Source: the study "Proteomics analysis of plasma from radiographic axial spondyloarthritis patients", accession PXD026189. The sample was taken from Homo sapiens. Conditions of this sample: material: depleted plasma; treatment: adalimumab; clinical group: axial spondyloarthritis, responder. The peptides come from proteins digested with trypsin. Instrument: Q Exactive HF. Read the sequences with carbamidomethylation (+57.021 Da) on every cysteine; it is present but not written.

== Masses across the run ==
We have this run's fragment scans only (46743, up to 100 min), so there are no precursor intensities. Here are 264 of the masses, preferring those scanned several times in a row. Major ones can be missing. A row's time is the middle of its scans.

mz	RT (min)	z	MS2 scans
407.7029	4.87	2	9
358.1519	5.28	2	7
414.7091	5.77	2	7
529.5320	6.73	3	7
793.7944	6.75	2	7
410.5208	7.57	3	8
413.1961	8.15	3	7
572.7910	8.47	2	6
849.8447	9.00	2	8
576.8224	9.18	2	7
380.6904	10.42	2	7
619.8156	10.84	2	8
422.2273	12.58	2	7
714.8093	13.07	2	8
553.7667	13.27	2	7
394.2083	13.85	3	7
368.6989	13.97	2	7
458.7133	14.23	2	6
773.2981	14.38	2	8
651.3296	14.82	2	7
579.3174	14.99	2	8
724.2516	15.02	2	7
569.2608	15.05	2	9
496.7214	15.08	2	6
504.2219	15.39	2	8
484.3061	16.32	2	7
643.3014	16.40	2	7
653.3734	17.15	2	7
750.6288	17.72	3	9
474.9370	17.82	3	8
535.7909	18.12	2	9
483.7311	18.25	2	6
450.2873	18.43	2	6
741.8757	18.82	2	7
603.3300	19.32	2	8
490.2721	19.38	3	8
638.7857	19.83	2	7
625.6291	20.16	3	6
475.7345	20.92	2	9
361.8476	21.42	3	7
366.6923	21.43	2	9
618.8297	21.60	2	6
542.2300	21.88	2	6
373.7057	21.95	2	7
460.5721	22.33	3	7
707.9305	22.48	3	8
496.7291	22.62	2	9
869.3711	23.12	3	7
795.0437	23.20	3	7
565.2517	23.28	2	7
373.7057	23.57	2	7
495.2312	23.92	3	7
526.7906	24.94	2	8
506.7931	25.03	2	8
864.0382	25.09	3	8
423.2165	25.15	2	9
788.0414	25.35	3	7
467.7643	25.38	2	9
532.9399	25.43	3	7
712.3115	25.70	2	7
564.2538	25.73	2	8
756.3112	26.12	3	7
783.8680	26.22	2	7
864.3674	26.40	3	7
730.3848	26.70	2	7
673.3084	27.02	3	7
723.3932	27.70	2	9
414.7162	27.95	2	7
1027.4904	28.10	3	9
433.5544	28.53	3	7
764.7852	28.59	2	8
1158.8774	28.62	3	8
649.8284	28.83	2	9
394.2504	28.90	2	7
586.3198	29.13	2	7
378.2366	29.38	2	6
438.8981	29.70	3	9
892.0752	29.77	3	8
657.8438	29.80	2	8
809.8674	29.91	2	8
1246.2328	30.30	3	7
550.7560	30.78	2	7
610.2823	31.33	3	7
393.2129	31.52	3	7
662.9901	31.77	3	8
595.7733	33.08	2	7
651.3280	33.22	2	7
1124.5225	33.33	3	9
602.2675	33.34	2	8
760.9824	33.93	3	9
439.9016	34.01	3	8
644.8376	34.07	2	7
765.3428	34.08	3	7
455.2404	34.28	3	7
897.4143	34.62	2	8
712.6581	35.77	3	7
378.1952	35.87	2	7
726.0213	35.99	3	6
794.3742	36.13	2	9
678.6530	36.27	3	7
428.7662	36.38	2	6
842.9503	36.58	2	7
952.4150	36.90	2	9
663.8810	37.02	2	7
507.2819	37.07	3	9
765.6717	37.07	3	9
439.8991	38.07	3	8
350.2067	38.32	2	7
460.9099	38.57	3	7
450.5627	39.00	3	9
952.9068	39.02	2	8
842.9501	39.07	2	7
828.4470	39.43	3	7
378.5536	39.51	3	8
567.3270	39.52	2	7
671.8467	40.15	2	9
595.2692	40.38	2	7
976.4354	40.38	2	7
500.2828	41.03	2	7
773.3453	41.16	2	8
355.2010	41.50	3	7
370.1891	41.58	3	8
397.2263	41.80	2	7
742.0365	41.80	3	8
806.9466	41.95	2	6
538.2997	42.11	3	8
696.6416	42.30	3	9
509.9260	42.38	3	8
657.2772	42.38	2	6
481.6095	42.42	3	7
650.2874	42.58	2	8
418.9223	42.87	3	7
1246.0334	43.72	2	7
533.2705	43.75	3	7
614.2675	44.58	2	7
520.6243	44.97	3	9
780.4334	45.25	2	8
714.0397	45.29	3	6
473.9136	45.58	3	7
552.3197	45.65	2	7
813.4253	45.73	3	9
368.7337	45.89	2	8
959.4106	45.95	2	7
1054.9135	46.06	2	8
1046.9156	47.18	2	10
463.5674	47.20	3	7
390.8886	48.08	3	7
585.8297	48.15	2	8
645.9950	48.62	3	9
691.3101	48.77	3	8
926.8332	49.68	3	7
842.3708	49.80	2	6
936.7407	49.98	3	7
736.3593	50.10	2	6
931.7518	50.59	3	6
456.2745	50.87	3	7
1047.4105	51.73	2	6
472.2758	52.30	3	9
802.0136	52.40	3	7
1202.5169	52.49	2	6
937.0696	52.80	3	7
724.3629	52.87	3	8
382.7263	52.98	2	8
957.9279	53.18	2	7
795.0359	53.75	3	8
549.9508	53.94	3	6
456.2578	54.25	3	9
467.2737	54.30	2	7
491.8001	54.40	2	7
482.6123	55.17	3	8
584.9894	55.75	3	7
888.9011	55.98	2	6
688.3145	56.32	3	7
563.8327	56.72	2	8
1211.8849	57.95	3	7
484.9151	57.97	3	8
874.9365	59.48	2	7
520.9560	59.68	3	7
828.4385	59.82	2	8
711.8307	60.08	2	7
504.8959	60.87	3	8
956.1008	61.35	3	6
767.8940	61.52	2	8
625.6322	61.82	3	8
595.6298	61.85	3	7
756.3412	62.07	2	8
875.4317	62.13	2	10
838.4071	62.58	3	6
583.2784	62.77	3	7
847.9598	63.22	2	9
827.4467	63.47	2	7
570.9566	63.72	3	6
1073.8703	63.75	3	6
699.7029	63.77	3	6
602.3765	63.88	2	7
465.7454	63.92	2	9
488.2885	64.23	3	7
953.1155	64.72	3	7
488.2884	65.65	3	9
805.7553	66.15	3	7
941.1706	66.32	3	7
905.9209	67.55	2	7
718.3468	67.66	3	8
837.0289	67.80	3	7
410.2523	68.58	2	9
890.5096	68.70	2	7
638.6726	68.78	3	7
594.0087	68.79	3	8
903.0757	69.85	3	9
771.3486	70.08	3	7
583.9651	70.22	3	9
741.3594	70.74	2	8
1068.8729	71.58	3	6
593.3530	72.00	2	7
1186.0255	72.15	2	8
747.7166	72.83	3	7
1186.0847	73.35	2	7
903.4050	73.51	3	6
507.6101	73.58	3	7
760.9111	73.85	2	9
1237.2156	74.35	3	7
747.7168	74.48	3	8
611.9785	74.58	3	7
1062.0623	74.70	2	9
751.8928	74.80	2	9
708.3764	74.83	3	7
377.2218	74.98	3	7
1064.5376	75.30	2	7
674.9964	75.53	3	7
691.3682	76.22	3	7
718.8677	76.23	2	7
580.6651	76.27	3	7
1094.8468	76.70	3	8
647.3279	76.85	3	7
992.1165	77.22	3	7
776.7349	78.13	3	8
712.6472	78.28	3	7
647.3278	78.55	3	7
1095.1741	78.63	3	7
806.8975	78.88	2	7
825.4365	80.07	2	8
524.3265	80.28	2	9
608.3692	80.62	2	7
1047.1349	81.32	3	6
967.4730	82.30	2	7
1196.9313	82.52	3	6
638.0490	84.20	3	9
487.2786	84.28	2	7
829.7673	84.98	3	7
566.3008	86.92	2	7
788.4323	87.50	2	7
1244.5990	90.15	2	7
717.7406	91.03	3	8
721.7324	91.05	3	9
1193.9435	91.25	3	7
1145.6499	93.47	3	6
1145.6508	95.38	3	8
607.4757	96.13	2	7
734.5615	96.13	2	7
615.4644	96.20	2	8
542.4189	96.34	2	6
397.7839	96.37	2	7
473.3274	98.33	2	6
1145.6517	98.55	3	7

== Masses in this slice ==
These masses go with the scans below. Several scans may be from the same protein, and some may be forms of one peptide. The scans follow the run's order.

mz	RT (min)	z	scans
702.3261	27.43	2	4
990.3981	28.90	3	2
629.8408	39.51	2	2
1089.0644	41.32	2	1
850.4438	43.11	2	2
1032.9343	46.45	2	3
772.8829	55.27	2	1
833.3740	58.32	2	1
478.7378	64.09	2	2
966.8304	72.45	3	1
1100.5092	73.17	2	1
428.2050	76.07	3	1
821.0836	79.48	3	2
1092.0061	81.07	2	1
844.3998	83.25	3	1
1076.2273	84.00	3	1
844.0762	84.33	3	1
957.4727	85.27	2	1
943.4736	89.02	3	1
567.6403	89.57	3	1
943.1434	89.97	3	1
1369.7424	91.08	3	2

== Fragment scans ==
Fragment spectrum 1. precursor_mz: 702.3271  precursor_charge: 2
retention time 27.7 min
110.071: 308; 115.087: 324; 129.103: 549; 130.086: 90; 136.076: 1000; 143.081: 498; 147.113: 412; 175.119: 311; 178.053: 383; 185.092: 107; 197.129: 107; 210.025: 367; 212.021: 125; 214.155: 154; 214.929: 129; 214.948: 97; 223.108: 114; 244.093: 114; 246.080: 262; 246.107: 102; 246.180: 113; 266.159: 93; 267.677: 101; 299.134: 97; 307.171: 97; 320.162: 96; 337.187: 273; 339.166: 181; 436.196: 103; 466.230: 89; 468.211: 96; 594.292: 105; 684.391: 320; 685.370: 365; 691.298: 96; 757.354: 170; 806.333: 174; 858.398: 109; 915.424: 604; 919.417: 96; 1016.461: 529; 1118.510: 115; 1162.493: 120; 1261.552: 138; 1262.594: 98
Best match: AASGTTGTYQEW[+3.9949]K 0.90
Peak annotations: [(147.113, "y1"), (337.187, "y2"), (466.230, "y3"), (594.292, "y4"), (757.354, "y5"), (858.398, "y6"), (915.424, "y7"), (1016.461, "y8"), (1261.552, "y11"), (143.081, "b2"), (129.103, "y1-18"), (130.086, "y1-17"), (320.162, "y2-17"), (115.087, "a2"), (246.107, "int(SGT)"), (136.076, "Y immonium")]

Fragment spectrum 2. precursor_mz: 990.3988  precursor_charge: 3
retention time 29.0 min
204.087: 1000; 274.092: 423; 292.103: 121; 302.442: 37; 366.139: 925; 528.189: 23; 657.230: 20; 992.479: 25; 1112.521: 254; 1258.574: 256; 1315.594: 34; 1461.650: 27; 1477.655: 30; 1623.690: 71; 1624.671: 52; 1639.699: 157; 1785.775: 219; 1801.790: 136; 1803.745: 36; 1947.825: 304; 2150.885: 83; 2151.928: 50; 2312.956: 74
Best match: no confident match

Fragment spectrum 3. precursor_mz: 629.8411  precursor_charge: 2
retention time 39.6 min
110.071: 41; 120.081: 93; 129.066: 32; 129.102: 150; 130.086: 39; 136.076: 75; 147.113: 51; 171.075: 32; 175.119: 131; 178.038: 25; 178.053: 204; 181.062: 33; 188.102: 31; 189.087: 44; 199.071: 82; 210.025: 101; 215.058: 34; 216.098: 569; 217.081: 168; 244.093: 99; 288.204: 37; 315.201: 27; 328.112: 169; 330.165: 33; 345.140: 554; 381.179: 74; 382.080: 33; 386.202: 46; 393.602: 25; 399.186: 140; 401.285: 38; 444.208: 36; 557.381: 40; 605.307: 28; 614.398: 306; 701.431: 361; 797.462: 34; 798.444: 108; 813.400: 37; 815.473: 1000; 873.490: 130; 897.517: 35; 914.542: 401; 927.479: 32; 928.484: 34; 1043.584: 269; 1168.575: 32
Best match: TNQ[+0.9840]VNSGGVLLR 0.98
Peak annotations: [(175.119, "y1"), (288.204, "y2"), (401.285, "y3"), (557.381, "y5"), (614.398, "y6"), (701.431, "y7"), (815.473, "y8"), (914.542, "y9"), (1043.584, "y10"), (216.098, "b2"), (345.140, "b3"), (444.208, "b4"), (797.462, "y8-18"), (798.444, "y8-17"), (897.517, "y9-17"), (199.071, "b2-17"), (328.112, "b3-17"), (188.102, "a2"), (244.093, "int(NQ[+0.9840])")]

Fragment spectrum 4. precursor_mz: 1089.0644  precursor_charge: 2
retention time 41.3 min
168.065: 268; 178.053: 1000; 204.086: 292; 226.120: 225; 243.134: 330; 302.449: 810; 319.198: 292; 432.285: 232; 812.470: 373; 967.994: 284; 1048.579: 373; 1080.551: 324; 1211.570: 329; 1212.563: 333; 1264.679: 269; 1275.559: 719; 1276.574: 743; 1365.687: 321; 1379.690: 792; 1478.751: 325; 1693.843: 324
Best match: LEIQSQVDSQ[+0.9840]HVGHSVLTAK 0.85
Peak annotations: [(319.198, "y3"), (432.285, "y4"), (812.470, "y8"), (1048.579, "y10"), (1264.679, "y12"), (1379.690, "y13"), (1478.751, "y14"), (1693.843, "y16"), (967.994, "y18(2+)"), (243.134, "b2"), (1365.687, "b12"), (1080.551, "prec-17(2+)")]

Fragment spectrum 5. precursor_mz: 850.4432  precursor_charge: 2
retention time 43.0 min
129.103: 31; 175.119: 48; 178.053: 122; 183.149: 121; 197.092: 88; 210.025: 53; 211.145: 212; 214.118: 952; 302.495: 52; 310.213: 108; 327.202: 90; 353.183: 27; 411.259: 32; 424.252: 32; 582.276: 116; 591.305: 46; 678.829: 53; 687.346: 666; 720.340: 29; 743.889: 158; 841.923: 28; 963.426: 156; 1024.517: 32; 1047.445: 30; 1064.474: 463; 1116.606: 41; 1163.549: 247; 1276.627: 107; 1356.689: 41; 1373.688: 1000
Best match: VNIPLVTNEECQKR 0.99
Peak annotations: [(175.119, "y1"), (591.305, "y4"), (720.340, "y5"), (963.426, "y7"), (1064.474, "y8"), (1163.549, "y9"), (582.276, "y9(2+)"), (1276.627, "y10"), (1373.688, "y11"), (687.346, "y11(2+)"), (743.889, "y12(2+)"), (214.118, "b2"), (327.202, "b3"), (424.252, "b4"), (1047.445, "y8-17"), (678.829, "y11-17(2+)"), (197.092, "b2-17"), (841.923, "prec-17(2+)"), (183.149, "int(IP-28)"), (211.145, "int(IP)"), (310.213, "int(PLV)"), (411.259, "int(PLVT)")]

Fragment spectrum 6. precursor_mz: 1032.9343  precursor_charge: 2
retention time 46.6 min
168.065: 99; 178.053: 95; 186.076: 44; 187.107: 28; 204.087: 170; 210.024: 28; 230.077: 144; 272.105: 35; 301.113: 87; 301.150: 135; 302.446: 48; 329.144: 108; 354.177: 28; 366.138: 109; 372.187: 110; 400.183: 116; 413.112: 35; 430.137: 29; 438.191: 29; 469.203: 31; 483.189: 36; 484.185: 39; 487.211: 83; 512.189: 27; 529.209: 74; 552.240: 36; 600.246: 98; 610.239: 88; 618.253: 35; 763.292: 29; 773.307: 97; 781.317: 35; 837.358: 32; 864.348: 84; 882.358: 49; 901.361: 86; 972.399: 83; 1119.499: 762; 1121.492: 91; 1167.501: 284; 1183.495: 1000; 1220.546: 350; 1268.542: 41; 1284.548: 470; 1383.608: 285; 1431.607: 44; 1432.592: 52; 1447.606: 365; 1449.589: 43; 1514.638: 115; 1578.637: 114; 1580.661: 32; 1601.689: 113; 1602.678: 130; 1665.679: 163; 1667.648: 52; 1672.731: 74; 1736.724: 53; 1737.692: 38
Best match: GGDVASMYTPNAQYCQM[+15.9949]R 0.99
Peak annotations: [(610.239, "y4"), (773.307, "y5"), (901.361, "y6"), (972.399, "y7"), (1183.495, "y9"), (1284.548, "y10"), (1447.606, "y11"), (1578.637, "y12"), (1665.679, "y13"), (1736.724, "y14"), (230.077, "b3"), (329.144, "b4"), (400.183, "b5"), (487.211, "b6"), (618.253, "b7"), (781.317, "b8"), (882.358, "b9"), (1119.499, "y9-64"), (1220.546, "y10-64"), (1383.608, "y11-64"), (1514.638, "y12-64"), (1601.689, "y13-64"), (469.203, "b6-18"), (600.246, "b7-18"), (864.348, "b9-18"), (301.150, "a4"), (372.187, "a5"), (483.189, "int(SMYT)")]

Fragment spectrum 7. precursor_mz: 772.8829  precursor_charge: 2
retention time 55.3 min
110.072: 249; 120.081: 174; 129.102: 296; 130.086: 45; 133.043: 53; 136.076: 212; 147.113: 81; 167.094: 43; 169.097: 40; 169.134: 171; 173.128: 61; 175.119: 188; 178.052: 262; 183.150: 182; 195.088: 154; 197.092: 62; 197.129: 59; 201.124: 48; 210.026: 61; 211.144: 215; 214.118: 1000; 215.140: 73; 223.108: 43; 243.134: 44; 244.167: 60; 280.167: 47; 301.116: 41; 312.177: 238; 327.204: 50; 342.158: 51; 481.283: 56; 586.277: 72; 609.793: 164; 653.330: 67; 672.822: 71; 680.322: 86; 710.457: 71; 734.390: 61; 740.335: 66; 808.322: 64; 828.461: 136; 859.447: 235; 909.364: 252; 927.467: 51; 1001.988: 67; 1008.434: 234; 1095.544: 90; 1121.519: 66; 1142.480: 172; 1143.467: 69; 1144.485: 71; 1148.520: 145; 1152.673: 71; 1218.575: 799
Relative to scan 5, the neutral mass is about 155.12 Da lighter. Shared peaks include that scan's b2 and b3. Shifted by that mass: that scan's y7 to 808.322 (y6 here), y8 to 909.364 (y7 here), y9 to 1008.434 (y8 here), y10 to 1121.519 (y9 here), y11 to 1218.575 (y10 here).
Best match: VNIPLVTNEECQ[+0.9840]K 0.60; VNIPLVTN[+0.9840]EECQK 0.35
Same sequence; the site is what is uncertain.
Peak annotations under the best match: [(147.113, "y1"), (808.322, "y6"), (909.364, "y7"), (1008.434, "y8"), (1121.519, "y9"), (1218.575, "y10"), (609.793, "y10(2+)"), (214.118, "b2"), (327.204, "b3"), (129.102, "y1-18"), (130.086, "y1-17"), (197.092, "b2-17"), (133.043, "C(cam) immonium")]

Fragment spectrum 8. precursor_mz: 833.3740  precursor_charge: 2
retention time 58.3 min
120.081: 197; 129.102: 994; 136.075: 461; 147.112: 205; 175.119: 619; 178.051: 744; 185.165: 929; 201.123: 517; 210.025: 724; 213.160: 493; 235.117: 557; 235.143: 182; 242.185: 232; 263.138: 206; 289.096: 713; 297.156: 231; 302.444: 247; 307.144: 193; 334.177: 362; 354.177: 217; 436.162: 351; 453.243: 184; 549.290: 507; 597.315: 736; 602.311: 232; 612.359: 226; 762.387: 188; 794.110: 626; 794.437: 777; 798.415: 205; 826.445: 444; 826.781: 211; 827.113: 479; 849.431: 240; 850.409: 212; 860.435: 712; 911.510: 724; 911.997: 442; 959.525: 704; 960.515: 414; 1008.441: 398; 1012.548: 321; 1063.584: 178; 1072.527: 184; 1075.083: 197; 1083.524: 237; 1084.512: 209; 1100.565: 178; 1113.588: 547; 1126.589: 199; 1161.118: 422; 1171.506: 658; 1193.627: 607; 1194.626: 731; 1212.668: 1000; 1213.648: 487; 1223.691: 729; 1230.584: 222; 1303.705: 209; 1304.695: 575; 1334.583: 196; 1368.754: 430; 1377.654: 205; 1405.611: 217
Best match: CQFFSYATQ[+0.9840]TFHK 0.55
Peak annotations: [(147.112, "y1"), (762.387, "y6"), (1083.524, "y9"), (1230.584, "y10"), (1377.654, "y11"), (289.096, "b2"), (436.162, "b3"), (129.102, "y1-18"), (120.081, "F immonium"), (136.075, "Y immonium")]

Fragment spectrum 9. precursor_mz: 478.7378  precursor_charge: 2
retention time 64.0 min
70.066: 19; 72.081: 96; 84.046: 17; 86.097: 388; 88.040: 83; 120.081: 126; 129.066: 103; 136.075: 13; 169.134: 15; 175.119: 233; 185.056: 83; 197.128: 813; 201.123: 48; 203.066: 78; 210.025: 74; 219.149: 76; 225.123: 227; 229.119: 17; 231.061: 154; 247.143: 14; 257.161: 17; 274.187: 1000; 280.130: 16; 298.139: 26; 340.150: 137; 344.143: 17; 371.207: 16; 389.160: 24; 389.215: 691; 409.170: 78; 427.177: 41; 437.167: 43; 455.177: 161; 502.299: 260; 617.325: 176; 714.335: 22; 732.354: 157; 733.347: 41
Best match: [-17.0265]-QIDDIDVR 0.99
Peak annotations: [(175.119, "y1"), (274.187, "y2"), (389.215, "y3"), (502.299, "y4"), (617.325, "y5"), (732.354, "y6"), (225.123, "b2"), (340.150, "b3"), (455.177, "b4"), (257.161, "y2-17"), (371.207, "y3-18"), (714.335, "y6-18"), (437.167, "b4-18"), (84.046, "a1"), (197.128, "a2"), (201.123, "int(ID-28)"), (203.066, "int(DD-28)"), (229.119, "int(ID)"), (231.061, "int(DD)"), (344.143, "int(IDD)"), (72.081, "V immonium"), (86.097, "L/I immonium"), (88.040, "D immonium")]

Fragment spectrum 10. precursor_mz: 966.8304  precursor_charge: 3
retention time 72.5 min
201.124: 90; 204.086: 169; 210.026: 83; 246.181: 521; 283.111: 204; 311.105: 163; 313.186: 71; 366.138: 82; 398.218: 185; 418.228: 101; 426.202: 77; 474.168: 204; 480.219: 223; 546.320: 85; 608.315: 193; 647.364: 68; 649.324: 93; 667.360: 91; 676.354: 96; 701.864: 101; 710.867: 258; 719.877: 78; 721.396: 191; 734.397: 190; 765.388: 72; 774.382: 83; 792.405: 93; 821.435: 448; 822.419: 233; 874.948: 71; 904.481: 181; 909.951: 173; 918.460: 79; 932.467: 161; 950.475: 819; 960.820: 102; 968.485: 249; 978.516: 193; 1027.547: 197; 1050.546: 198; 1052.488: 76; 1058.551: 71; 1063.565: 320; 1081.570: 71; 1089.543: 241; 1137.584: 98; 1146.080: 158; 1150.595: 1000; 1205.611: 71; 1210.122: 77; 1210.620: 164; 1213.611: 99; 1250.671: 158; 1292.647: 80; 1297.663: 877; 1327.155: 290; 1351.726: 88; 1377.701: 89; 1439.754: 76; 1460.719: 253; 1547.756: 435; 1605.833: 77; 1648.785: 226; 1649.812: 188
Best match: GAVDHKLSLESLTSYFSIESSTKGDVK 0.99
Peak annotations: [(246.181, "y2"), (418.228, "y4"), (546.320, "y5"), (647.364, "y6"), (734.397, "y7"), (821.435, "y8"), (950.475, "y9"), (1063.565, "y10"), (1150.595, "y11"), (1297.663, "y12"), (649.324, "y12(2+)"), (1460.719, "y13"), (1547.756, "y14"), (774.382, "y14(2+)"), (1648.785, "y15"), (1089.543, "y20(2+)"), (1146.080, "y21(2+)"), (1210.122, "y22(2+)"), (480.219, "b5"), (608.315, "b6"), (721.396, "b7"), (1050.546, "b10"), (1137.584, "b11"), (1250.671, "b12"), (1351.726, "b13"), (676.354, "b13(2+)"), (719.877, "b14(2+)"), (874.948, "b16(2+)"), (918.460, "b17(2+)"), (1327.155, "b25(2+)"), (932.467, "y9-18"), (904.481, "b9-17"), (667.360, "b13-18(2+)"), (710.867, "b14-18(2+)"), (792.405, "b15-18(2+)"), (909.951, "b17-17(2+)"), (960.820, "prec-18(3+)"), (201.124, "int(LS)"), (1210.620, "y22(2+)+i")]

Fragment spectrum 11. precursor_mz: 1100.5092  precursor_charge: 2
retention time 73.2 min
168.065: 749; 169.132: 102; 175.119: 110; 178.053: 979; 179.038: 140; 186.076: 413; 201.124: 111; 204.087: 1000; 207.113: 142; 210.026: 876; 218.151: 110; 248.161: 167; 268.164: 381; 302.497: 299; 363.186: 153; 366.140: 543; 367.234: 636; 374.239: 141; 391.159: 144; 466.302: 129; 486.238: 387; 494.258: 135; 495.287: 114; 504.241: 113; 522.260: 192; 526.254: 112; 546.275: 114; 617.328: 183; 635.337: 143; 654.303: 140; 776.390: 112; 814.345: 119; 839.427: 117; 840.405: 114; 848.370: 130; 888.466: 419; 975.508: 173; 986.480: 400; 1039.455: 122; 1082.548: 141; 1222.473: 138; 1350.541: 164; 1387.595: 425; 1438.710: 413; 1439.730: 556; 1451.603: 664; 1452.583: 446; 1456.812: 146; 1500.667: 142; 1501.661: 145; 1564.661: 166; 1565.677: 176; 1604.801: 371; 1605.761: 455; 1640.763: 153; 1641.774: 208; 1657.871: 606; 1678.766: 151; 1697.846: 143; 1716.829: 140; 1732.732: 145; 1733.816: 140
Best match: LSSSFIITQNM[+15.9949]FCAGYDTK selected as M+1 0.99
Peak annotations: [(248.161, "y2"), (363.186, "y3"), (526.254, "y4"), (654.303, "y6"), (814.345, "y7"), (1222.473, "y10"), (1350.541, "y11"), (1451.603, "y12"), (1564.661, "y13"), (201.124, "b2"), (522.260, "b5"), (635.337, "b6"), (1387.595, "y12-64"), (504.241, "b5-18"), (617.328, "b6-18"), (494.258, "a5"), (1565.677, "y13+i")]

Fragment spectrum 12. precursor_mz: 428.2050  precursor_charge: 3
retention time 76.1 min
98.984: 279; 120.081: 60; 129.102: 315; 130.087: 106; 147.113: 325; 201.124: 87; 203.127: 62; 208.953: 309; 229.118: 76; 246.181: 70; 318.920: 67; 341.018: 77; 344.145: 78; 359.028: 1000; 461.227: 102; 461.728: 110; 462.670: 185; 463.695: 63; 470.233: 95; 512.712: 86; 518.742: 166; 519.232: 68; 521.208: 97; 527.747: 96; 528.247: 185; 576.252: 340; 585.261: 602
Best match: IDDIWNLEVK plus a calcium ion in place of two protons (+37.947 Da), site not determined 0.90
Peak annotations: [(147.113, "y1"), (246.181, "y2"), (470.233, "y7(2+)"), (527.747, "y8(2+)"), (585.261, "y9(2+)"), (229.118, "b2"), (344.145, "b3"), (129.102, "y1-18"), (130.087, "y1-17"), (461.227, "y7-18(2+)"), (518.742, "y8-18(2+)"), (519.232, "y8-17(2+)"), (576.252, "y9-18(2+)"), (201.124, "a2"), (461.728, "y7-18(2+)+i")]

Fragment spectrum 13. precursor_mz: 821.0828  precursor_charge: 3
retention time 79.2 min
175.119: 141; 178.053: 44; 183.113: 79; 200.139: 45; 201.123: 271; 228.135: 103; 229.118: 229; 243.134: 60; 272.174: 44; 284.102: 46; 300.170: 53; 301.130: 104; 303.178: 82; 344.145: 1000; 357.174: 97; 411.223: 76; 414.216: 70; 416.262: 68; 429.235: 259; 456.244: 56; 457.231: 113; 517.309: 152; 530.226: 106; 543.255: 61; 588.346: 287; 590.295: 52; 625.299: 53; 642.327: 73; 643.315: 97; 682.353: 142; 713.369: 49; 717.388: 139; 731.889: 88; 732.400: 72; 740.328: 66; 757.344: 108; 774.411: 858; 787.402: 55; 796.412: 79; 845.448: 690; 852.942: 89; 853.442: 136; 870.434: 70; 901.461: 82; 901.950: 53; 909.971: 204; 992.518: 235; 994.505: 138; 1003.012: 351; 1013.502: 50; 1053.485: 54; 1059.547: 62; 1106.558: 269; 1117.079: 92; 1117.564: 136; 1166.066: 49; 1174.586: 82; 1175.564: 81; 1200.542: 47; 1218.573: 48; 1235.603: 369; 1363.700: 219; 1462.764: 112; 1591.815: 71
Relative to scan 12, this peptide measures about 1178.63 Da heavier. Recurring here: that scan's b2 and b3. Moved by the same mass, divided by the ion's charge: scan 12's y7(2+) to 1059.547 (y18(2+) here), y8(2+) to 1117.079 (y19(2+) here), y9(2+) to 1174.586 (y20(2+) here).
Best match: IDDIWNLEVKENFAGEATLQR 0.99
Peak annotations: [(175.119, "y1"), (303.178, "y2"), (416.262, "y3"), (517.309, "y4"), (588.346, "y5"), (717.388, "y6"), (774.411, "y7"), (845.448, "y8"), (992.518, "y9"), (1106.558, "y10"), (1235.603, "y11"), (1363.700, "y12"), (682.353, "y12(2+)"), (1462.764, "y13"), (731.889, "y13(2+)"), (1591.815, "y14"), (796.412, "y14(2+)"), (852.942, "y15(2+)"), (909.971, "y16(2+)"), (1003.012, "y17(2+)"), (1059.547, "y18(2+)"), (1117.079, "y19(2+)"), (1174.586, "y20(2+)"), (229.118, "b2"), (344.145, "b3"), (457.231, "b4"), (643.315, "b5"), (757.344, "b6"), (870.434, "b7"), (1218.573, "y11-17"), (787.402, "y14-18(2+)"), (901.461, "y16-17(2+)"), (994.505, "y17-17(2+)"), (1166.066, "y20-17(2+)"), (625.299, "b5-18"), (740.328, "b6-17"), (201.123, "a2"), (429.235, "a4"), (200.139, "int(NL-28)"), (228.135, "int(NL)"), (243.134, "int(LE)"), (272.174, "int(IW-28)"), (300.170, "int(IW)"), (301.130, "int(WN)"), (357.174, "int(NLE)"), (414.216, "int(IWN)"), (456.244, "int(NLEV)"), (530.226, "int(DDIW)"), (543.255, "int(WNLE)"), (853.442, "y15(2+)+i")]

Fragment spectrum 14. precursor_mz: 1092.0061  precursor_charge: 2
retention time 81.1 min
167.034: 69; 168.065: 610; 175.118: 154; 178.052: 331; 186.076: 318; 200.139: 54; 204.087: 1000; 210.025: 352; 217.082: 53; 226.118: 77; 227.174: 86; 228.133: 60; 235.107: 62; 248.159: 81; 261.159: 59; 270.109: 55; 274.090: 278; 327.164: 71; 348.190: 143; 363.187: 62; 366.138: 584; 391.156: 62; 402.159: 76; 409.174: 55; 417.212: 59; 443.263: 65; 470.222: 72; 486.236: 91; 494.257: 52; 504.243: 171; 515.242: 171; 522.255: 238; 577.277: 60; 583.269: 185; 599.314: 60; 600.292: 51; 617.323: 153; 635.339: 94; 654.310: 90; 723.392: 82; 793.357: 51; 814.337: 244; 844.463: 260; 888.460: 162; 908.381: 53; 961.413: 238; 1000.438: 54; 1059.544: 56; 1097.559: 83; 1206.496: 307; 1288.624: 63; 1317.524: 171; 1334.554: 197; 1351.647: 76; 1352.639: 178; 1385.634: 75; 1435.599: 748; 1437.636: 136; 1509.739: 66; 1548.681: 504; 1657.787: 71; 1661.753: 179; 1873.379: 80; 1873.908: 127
Best match: LSSSFIITQNMFCAGYDTK 0.99
Peak annotations: [(248.159, "y2"), (363.187, "y3"), (583.269, "y5"), (654.310, "y6"), (814.337, "y7"), (961.413, "y8"), (1206.496, "y10"), (1334.554, "y11"), (1435.599, "y12"), (1548.681, "y13"), (1661.753, "y14"), (522.255, "b5"), (635.339, "b6"), (1657.787, "b15"), (1317.524, "y11-17"), (504.243, "b5-18"), (617.323, "b6-18"), (1351.647, "b12-18"), (1352.639, "b12-17"), (494.257, "a5"), (348.190, "int(SFI)"), (409.174, "int(SSSF)")]

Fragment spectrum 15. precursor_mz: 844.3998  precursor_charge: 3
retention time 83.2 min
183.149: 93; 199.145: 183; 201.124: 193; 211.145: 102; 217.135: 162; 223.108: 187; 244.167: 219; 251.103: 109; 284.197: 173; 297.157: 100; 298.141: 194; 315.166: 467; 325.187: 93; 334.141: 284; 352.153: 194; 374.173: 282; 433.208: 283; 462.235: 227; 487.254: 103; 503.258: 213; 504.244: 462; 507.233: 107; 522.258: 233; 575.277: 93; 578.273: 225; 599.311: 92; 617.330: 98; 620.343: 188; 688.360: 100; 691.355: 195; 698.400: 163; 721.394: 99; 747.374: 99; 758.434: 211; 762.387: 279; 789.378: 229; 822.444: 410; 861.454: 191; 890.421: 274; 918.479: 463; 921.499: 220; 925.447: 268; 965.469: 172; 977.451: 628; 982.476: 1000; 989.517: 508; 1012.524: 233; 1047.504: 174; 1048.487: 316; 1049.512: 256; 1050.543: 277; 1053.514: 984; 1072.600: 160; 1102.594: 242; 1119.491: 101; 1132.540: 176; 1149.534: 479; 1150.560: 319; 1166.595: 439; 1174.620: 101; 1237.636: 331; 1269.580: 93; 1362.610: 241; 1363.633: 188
Best match: NSLFFSAQ[+0.9840]PFEITASTNN[+0.9840]EGNLK 0.35; NSLFFSAQ[+0.9840]PFEITASTN[+0.9840]NEGNLK 0.30; NSLFFSAQ[+0.9840]PFEITASTNNEGN[+0.9840]LK 0.20
Same sequence; the site is what is uncertain.
Peak annotations under the best match: [(789.378, "y7"), (890.421, "y8"), (977.451, "y9"), (1048.487, "y10"), (1149.534, "y11"), (575.277, "y11(2+)"), (315.166, "b3"), (462.235, "b4"), (1269.580, "b11"), (297.157, "b3-18"), (298.141, "b3-17")]

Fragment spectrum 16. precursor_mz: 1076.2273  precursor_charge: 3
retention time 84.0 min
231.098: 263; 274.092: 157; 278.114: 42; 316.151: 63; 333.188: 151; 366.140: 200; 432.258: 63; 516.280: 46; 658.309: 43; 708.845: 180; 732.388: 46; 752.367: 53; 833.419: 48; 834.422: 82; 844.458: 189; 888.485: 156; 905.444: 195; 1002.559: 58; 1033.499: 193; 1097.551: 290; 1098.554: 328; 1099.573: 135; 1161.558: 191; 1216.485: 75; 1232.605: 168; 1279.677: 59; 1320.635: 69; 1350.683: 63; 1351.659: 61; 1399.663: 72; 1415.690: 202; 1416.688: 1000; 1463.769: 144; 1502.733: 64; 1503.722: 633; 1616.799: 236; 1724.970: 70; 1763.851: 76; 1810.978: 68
Best match: LTGKIDFLNNYALFLSPSAQQASWQ[+0.9840]VSAR 0.85
Peak annotations: [(333.188, "y3"), (432.258, "y4"), (834.422, "y7"), (905.444, "y8"), (1033.499, "y9"), (1161.558, "y10"), (1232.605, "y11"), (1416.688, "y13"), (708.845, "y13(2+)"), (1503.722, "y14"), (752.367, "y14(2+)"), (1616.799, "y15"), (1763.851, "y16"), (1002.559, "b9"), (1279.677, "b11"), (1350.683, "b12"), (1463.769, "b13"), (732.388, "b13(2+)"), (1810.978, "b16"), (1399.663, "y13-17"), (1099.573, "b10-17"), (278.114, "int(NY)"), (316.151, "int(Q[+0.9840]VS)")]

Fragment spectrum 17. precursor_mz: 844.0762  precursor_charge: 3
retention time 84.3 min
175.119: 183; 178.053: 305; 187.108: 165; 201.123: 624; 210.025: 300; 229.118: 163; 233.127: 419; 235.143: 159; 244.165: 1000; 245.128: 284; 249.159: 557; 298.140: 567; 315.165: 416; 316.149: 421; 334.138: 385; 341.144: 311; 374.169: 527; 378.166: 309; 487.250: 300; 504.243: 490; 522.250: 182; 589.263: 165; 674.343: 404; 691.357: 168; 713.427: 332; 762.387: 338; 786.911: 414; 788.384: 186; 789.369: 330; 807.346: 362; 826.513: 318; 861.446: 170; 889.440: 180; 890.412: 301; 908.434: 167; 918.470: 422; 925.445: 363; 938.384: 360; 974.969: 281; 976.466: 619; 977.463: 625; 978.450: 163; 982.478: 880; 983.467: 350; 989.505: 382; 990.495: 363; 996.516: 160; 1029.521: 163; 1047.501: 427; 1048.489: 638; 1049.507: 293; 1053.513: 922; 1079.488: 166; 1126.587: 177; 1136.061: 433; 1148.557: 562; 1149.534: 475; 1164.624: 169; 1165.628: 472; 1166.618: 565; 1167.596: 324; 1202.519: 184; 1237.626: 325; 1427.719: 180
Best match: N[+0.9840]SLFFSAQPFEITASTNNEGNLK 0.75; NSLFFSAQ[+0.9840]PFEITASTNNEGNLK 0.05
Same sequence; the site is what is uncertain.
Peak annotations under the best match: [(674.343, "y6"), (788.384, "y7"), (889.440, "y8"), (976.466, "y9"), (1047.501, "y10"), (1148.557, "y11"), (316.149, "b3"), (298.140, "b3-18"), (977.463, "y9+i")]

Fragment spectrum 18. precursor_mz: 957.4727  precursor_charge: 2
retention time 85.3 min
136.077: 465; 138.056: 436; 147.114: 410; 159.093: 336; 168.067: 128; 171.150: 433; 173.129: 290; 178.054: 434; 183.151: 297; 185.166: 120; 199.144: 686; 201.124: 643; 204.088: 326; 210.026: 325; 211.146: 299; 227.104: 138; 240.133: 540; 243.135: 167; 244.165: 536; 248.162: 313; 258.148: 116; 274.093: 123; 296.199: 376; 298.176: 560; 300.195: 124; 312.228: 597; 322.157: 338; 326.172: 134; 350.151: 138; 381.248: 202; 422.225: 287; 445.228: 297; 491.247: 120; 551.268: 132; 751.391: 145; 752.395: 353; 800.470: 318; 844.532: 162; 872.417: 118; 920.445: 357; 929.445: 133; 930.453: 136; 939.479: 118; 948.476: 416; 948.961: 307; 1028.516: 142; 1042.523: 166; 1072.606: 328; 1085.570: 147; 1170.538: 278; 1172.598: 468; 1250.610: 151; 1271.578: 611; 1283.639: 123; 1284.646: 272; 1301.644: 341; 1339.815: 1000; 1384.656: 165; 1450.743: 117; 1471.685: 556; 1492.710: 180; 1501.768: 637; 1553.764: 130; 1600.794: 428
Best match: no reliable match

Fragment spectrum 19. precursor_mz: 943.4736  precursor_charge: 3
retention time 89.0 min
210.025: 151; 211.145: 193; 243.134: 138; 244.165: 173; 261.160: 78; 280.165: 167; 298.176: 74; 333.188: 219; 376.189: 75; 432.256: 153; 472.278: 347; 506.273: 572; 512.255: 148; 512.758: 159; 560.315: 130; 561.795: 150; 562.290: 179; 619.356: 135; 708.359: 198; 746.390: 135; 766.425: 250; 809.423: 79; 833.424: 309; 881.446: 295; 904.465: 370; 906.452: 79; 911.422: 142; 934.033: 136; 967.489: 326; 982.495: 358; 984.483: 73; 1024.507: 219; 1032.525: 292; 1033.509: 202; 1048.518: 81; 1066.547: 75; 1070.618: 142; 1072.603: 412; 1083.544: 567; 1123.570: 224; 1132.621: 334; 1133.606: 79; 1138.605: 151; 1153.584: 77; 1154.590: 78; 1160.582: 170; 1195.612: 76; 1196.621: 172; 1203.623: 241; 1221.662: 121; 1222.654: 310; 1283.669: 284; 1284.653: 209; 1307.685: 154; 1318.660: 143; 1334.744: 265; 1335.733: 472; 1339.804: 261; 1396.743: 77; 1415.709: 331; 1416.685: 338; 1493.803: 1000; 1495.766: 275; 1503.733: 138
Best match: IDFLN[+0.9840]NYALFLSPSAQQASWQVSAR selected as M+1 0.45; IDFLNN[+0.9840]YALFLSPSAQQASWQVSAR selected as M+1 0.40
Peak annotations under the best match: [(333.188, "y3"), (432.256, "y4"), (560.315, "y5"), (746.390, "y6"), (833.424, "y7"), (904.465, "y8"), (1032.525, "y9"), (1160.582, "y10"), (1318.660, "y12"), (1415.709, "y13"), (708.359, "y13(2+)"), (376.189, "b3"), (1048.518, "b9-17"), (1307.685, "b11-18")]

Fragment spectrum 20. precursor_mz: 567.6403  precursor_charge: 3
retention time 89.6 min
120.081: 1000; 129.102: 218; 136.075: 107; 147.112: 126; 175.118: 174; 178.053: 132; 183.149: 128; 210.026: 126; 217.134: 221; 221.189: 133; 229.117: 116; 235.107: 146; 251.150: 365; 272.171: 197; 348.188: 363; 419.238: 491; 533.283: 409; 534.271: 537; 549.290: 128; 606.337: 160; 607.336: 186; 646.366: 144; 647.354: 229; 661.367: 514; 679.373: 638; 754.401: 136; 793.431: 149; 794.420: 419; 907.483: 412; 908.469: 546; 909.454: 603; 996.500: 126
Best match: HLIDSLIDFLN[+0.9840]FPR 0.80; HLIDSLIDFLNFPR selected as M+1 0.10
The extra dalton could be deamidation or an isotope peak.
Peak annotations under the best match: [(175.118, "y1"), (272.171, "y2"), (419.238, "y3"), (534.271, "y4"), (647.354, "y5"), (794.420, "y6"), (909.454, "y7"), (251.150, "b2"), (679.373, "b6"), (907.483, "b8"), (661.367, "b6-18"), (229.117, "int(ID)"), (120.081, "F immonium")]

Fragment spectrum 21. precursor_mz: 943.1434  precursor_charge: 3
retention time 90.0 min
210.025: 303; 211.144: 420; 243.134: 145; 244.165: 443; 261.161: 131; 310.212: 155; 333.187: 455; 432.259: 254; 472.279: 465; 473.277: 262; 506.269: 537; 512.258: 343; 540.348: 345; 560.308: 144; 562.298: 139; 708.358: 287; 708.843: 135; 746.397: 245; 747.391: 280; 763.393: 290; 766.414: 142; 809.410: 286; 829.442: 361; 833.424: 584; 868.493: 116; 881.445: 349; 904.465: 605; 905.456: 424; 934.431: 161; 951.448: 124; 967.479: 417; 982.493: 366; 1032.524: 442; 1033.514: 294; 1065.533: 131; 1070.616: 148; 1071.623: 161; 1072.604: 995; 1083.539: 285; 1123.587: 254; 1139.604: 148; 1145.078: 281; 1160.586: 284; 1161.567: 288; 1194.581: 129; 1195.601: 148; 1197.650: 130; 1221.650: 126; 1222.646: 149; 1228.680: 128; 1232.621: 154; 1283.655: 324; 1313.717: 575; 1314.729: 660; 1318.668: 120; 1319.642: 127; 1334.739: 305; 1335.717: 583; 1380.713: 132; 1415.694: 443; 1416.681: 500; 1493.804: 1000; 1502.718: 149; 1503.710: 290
Best match: IDFLNNYALFLSPSAQ[+0.9840]QASWQVSAR 0.50; IDFLNNYALFLSPSAQQASWQVSAR selected as M+1 0.35; IDFLNNYALFLSPSAQQ[+0.9840]ASWQVSAR 0.05
Peak annotations under the best match: [(333.187, "y3"), (432.259, "y4"), (560.308, "y5"), (746.397, "y6"), (833.424, "y7"), (904.465, "y8"), (1032.524, "y9"), (1161.567, "y10"), (1232.621, "y11"), (1319.642, "y12"), (1416.681, "y13"), (708.843, "y13(2+)"), (1503.710, "y14"), (951.448, "b8"), (934.431, "b8-17"), (1194.581, "b10-17")]

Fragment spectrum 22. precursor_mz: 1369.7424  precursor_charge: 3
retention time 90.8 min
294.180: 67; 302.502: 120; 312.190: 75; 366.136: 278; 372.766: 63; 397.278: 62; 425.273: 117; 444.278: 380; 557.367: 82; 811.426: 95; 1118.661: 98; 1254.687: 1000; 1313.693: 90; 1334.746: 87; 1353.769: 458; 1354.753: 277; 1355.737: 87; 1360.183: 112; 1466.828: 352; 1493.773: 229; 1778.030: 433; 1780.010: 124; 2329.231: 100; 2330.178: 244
Best match: SVSDGIAALDLN[+0.9840]AVANKIADFELPTIIVPEQTIEIPSIK selected as M+1 0.30; SVSDGIAALDLN[+0.9840]AVAN[+0.9840]KIADFELPTIIVPEQTIEIPSIK 0.15; SVSDGIAALDLNAVAN[+0.9840]KIADFELPTIIVPEQTIEIPSIK selected as M+1 0.05
The extra dalton could be deamidation or an isotope peak.
Peak annotations under the best match: [(444.278, "y4"), (557.367, "y5"), (1254.687, "y11"), (1353.769, "y12"), (1466.828, "y13"), (1778.030, "y16"), (1354.753, "y24(2+)"), (2329.231, "b23"), (294.180, "int(LPT-18)"), (312.190, "int(LPT)"), (425.273, "int(LPTI)")]

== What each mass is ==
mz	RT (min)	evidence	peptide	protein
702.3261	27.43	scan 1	AASGTTGTYQEW[+3.9949]K	APOB
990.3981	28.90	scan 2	unknown	-
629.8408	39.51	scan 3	TNQ[+0.9840]VNSGGVLLR	C1QC
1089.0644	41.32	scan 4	LEIQSQVDSQ[+0.9840]HVGHSVLTAK	APOB
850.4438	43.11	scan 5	VNIPLVTNEECQKR	KLKB1
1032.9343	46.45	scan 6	GGDVASMYTPNAQYCQM[+15.9949]R	KLKB1
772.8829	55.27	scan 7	VNIPLVTNEECQ[+0.9840]K (site uncertain)	KLKB1
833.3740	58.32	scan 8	CQFFSYATQ[+0.9840]TFHK (uncertain)	KLKB1, if the peptide is right
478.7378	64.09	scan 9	[-17.0265]-QIDDIDVR	APOB
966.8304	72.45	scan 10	GAVDHKLSLESLTSYFSIESSTKGDVK	APOB
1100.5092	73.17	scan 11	LSSSFIITQNM[+15.9949]FCAGYDTK selected as M+1	F10
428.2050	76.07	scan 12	IDDIWNLEVK plus a calcium ion in place of two protons (+37.947 Da), site not determined	APOB
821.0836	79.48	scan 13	IDDIWNLEVKENFAGEATLQR	APOB
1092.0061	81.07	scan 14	LSSSFIITQNMFCAGYDTK	F10
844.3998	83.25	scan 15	NSLFFSAQ[+0.9840]PFEITASTNN[+0.9840]EGNLK (site uncertain)	APOB
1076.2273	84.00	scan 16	LTGKIDFLNNYALFLSPSAQQASWQ[+0.9840]VSAR	APOB
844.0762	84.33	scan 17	N[+0.9840]SLFFSAQPFEITASTNNEGNLK (uncertain)	APOB, if the peptide is right
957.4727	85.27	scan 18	unknown	-
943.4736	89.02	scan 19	IDFLN[+0.9840]NYALFLSPSAQQASWQVSAR selected as M+1 (uncertain)	APOB
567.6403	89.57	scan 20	HLIDSLIDFLN[+0.9840]FPR (uncertain)	APOB
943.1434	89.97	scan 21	IDFLNNYALFLSPSAQ[+0.9840]QASWQVSAR (modification uncertain)	APOB
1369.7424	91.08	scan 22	SVSDGIAALDLN[+0.9840]AVANKIADFELPTIIVPEQTIEIPSIK selected as M+1 (only a guess)	APOB, if the peptide is right

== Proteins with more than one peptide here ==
- Scans 1, 4, 9, 10, 12, 13, 15, 16, 19, 20 and 21: 10 peptides of Apolipoprotein B-100 (APOB, P04114). These scans cover residues 2986-3005, 3035-3057, 3064-3092, 3475-3501, 3538-3558, 4122-4129, 4133-4145 and 4188-4201 of its 4563 residues. Scans 17 and 22 may belong here too.
- Scans 5, 6 and 7: 3 peptides of Plasma kallikrein (KLKB1, P03952). These scans cover residues 33-50 and 538-551 of its 638 residues. Scan 8 may belong here too.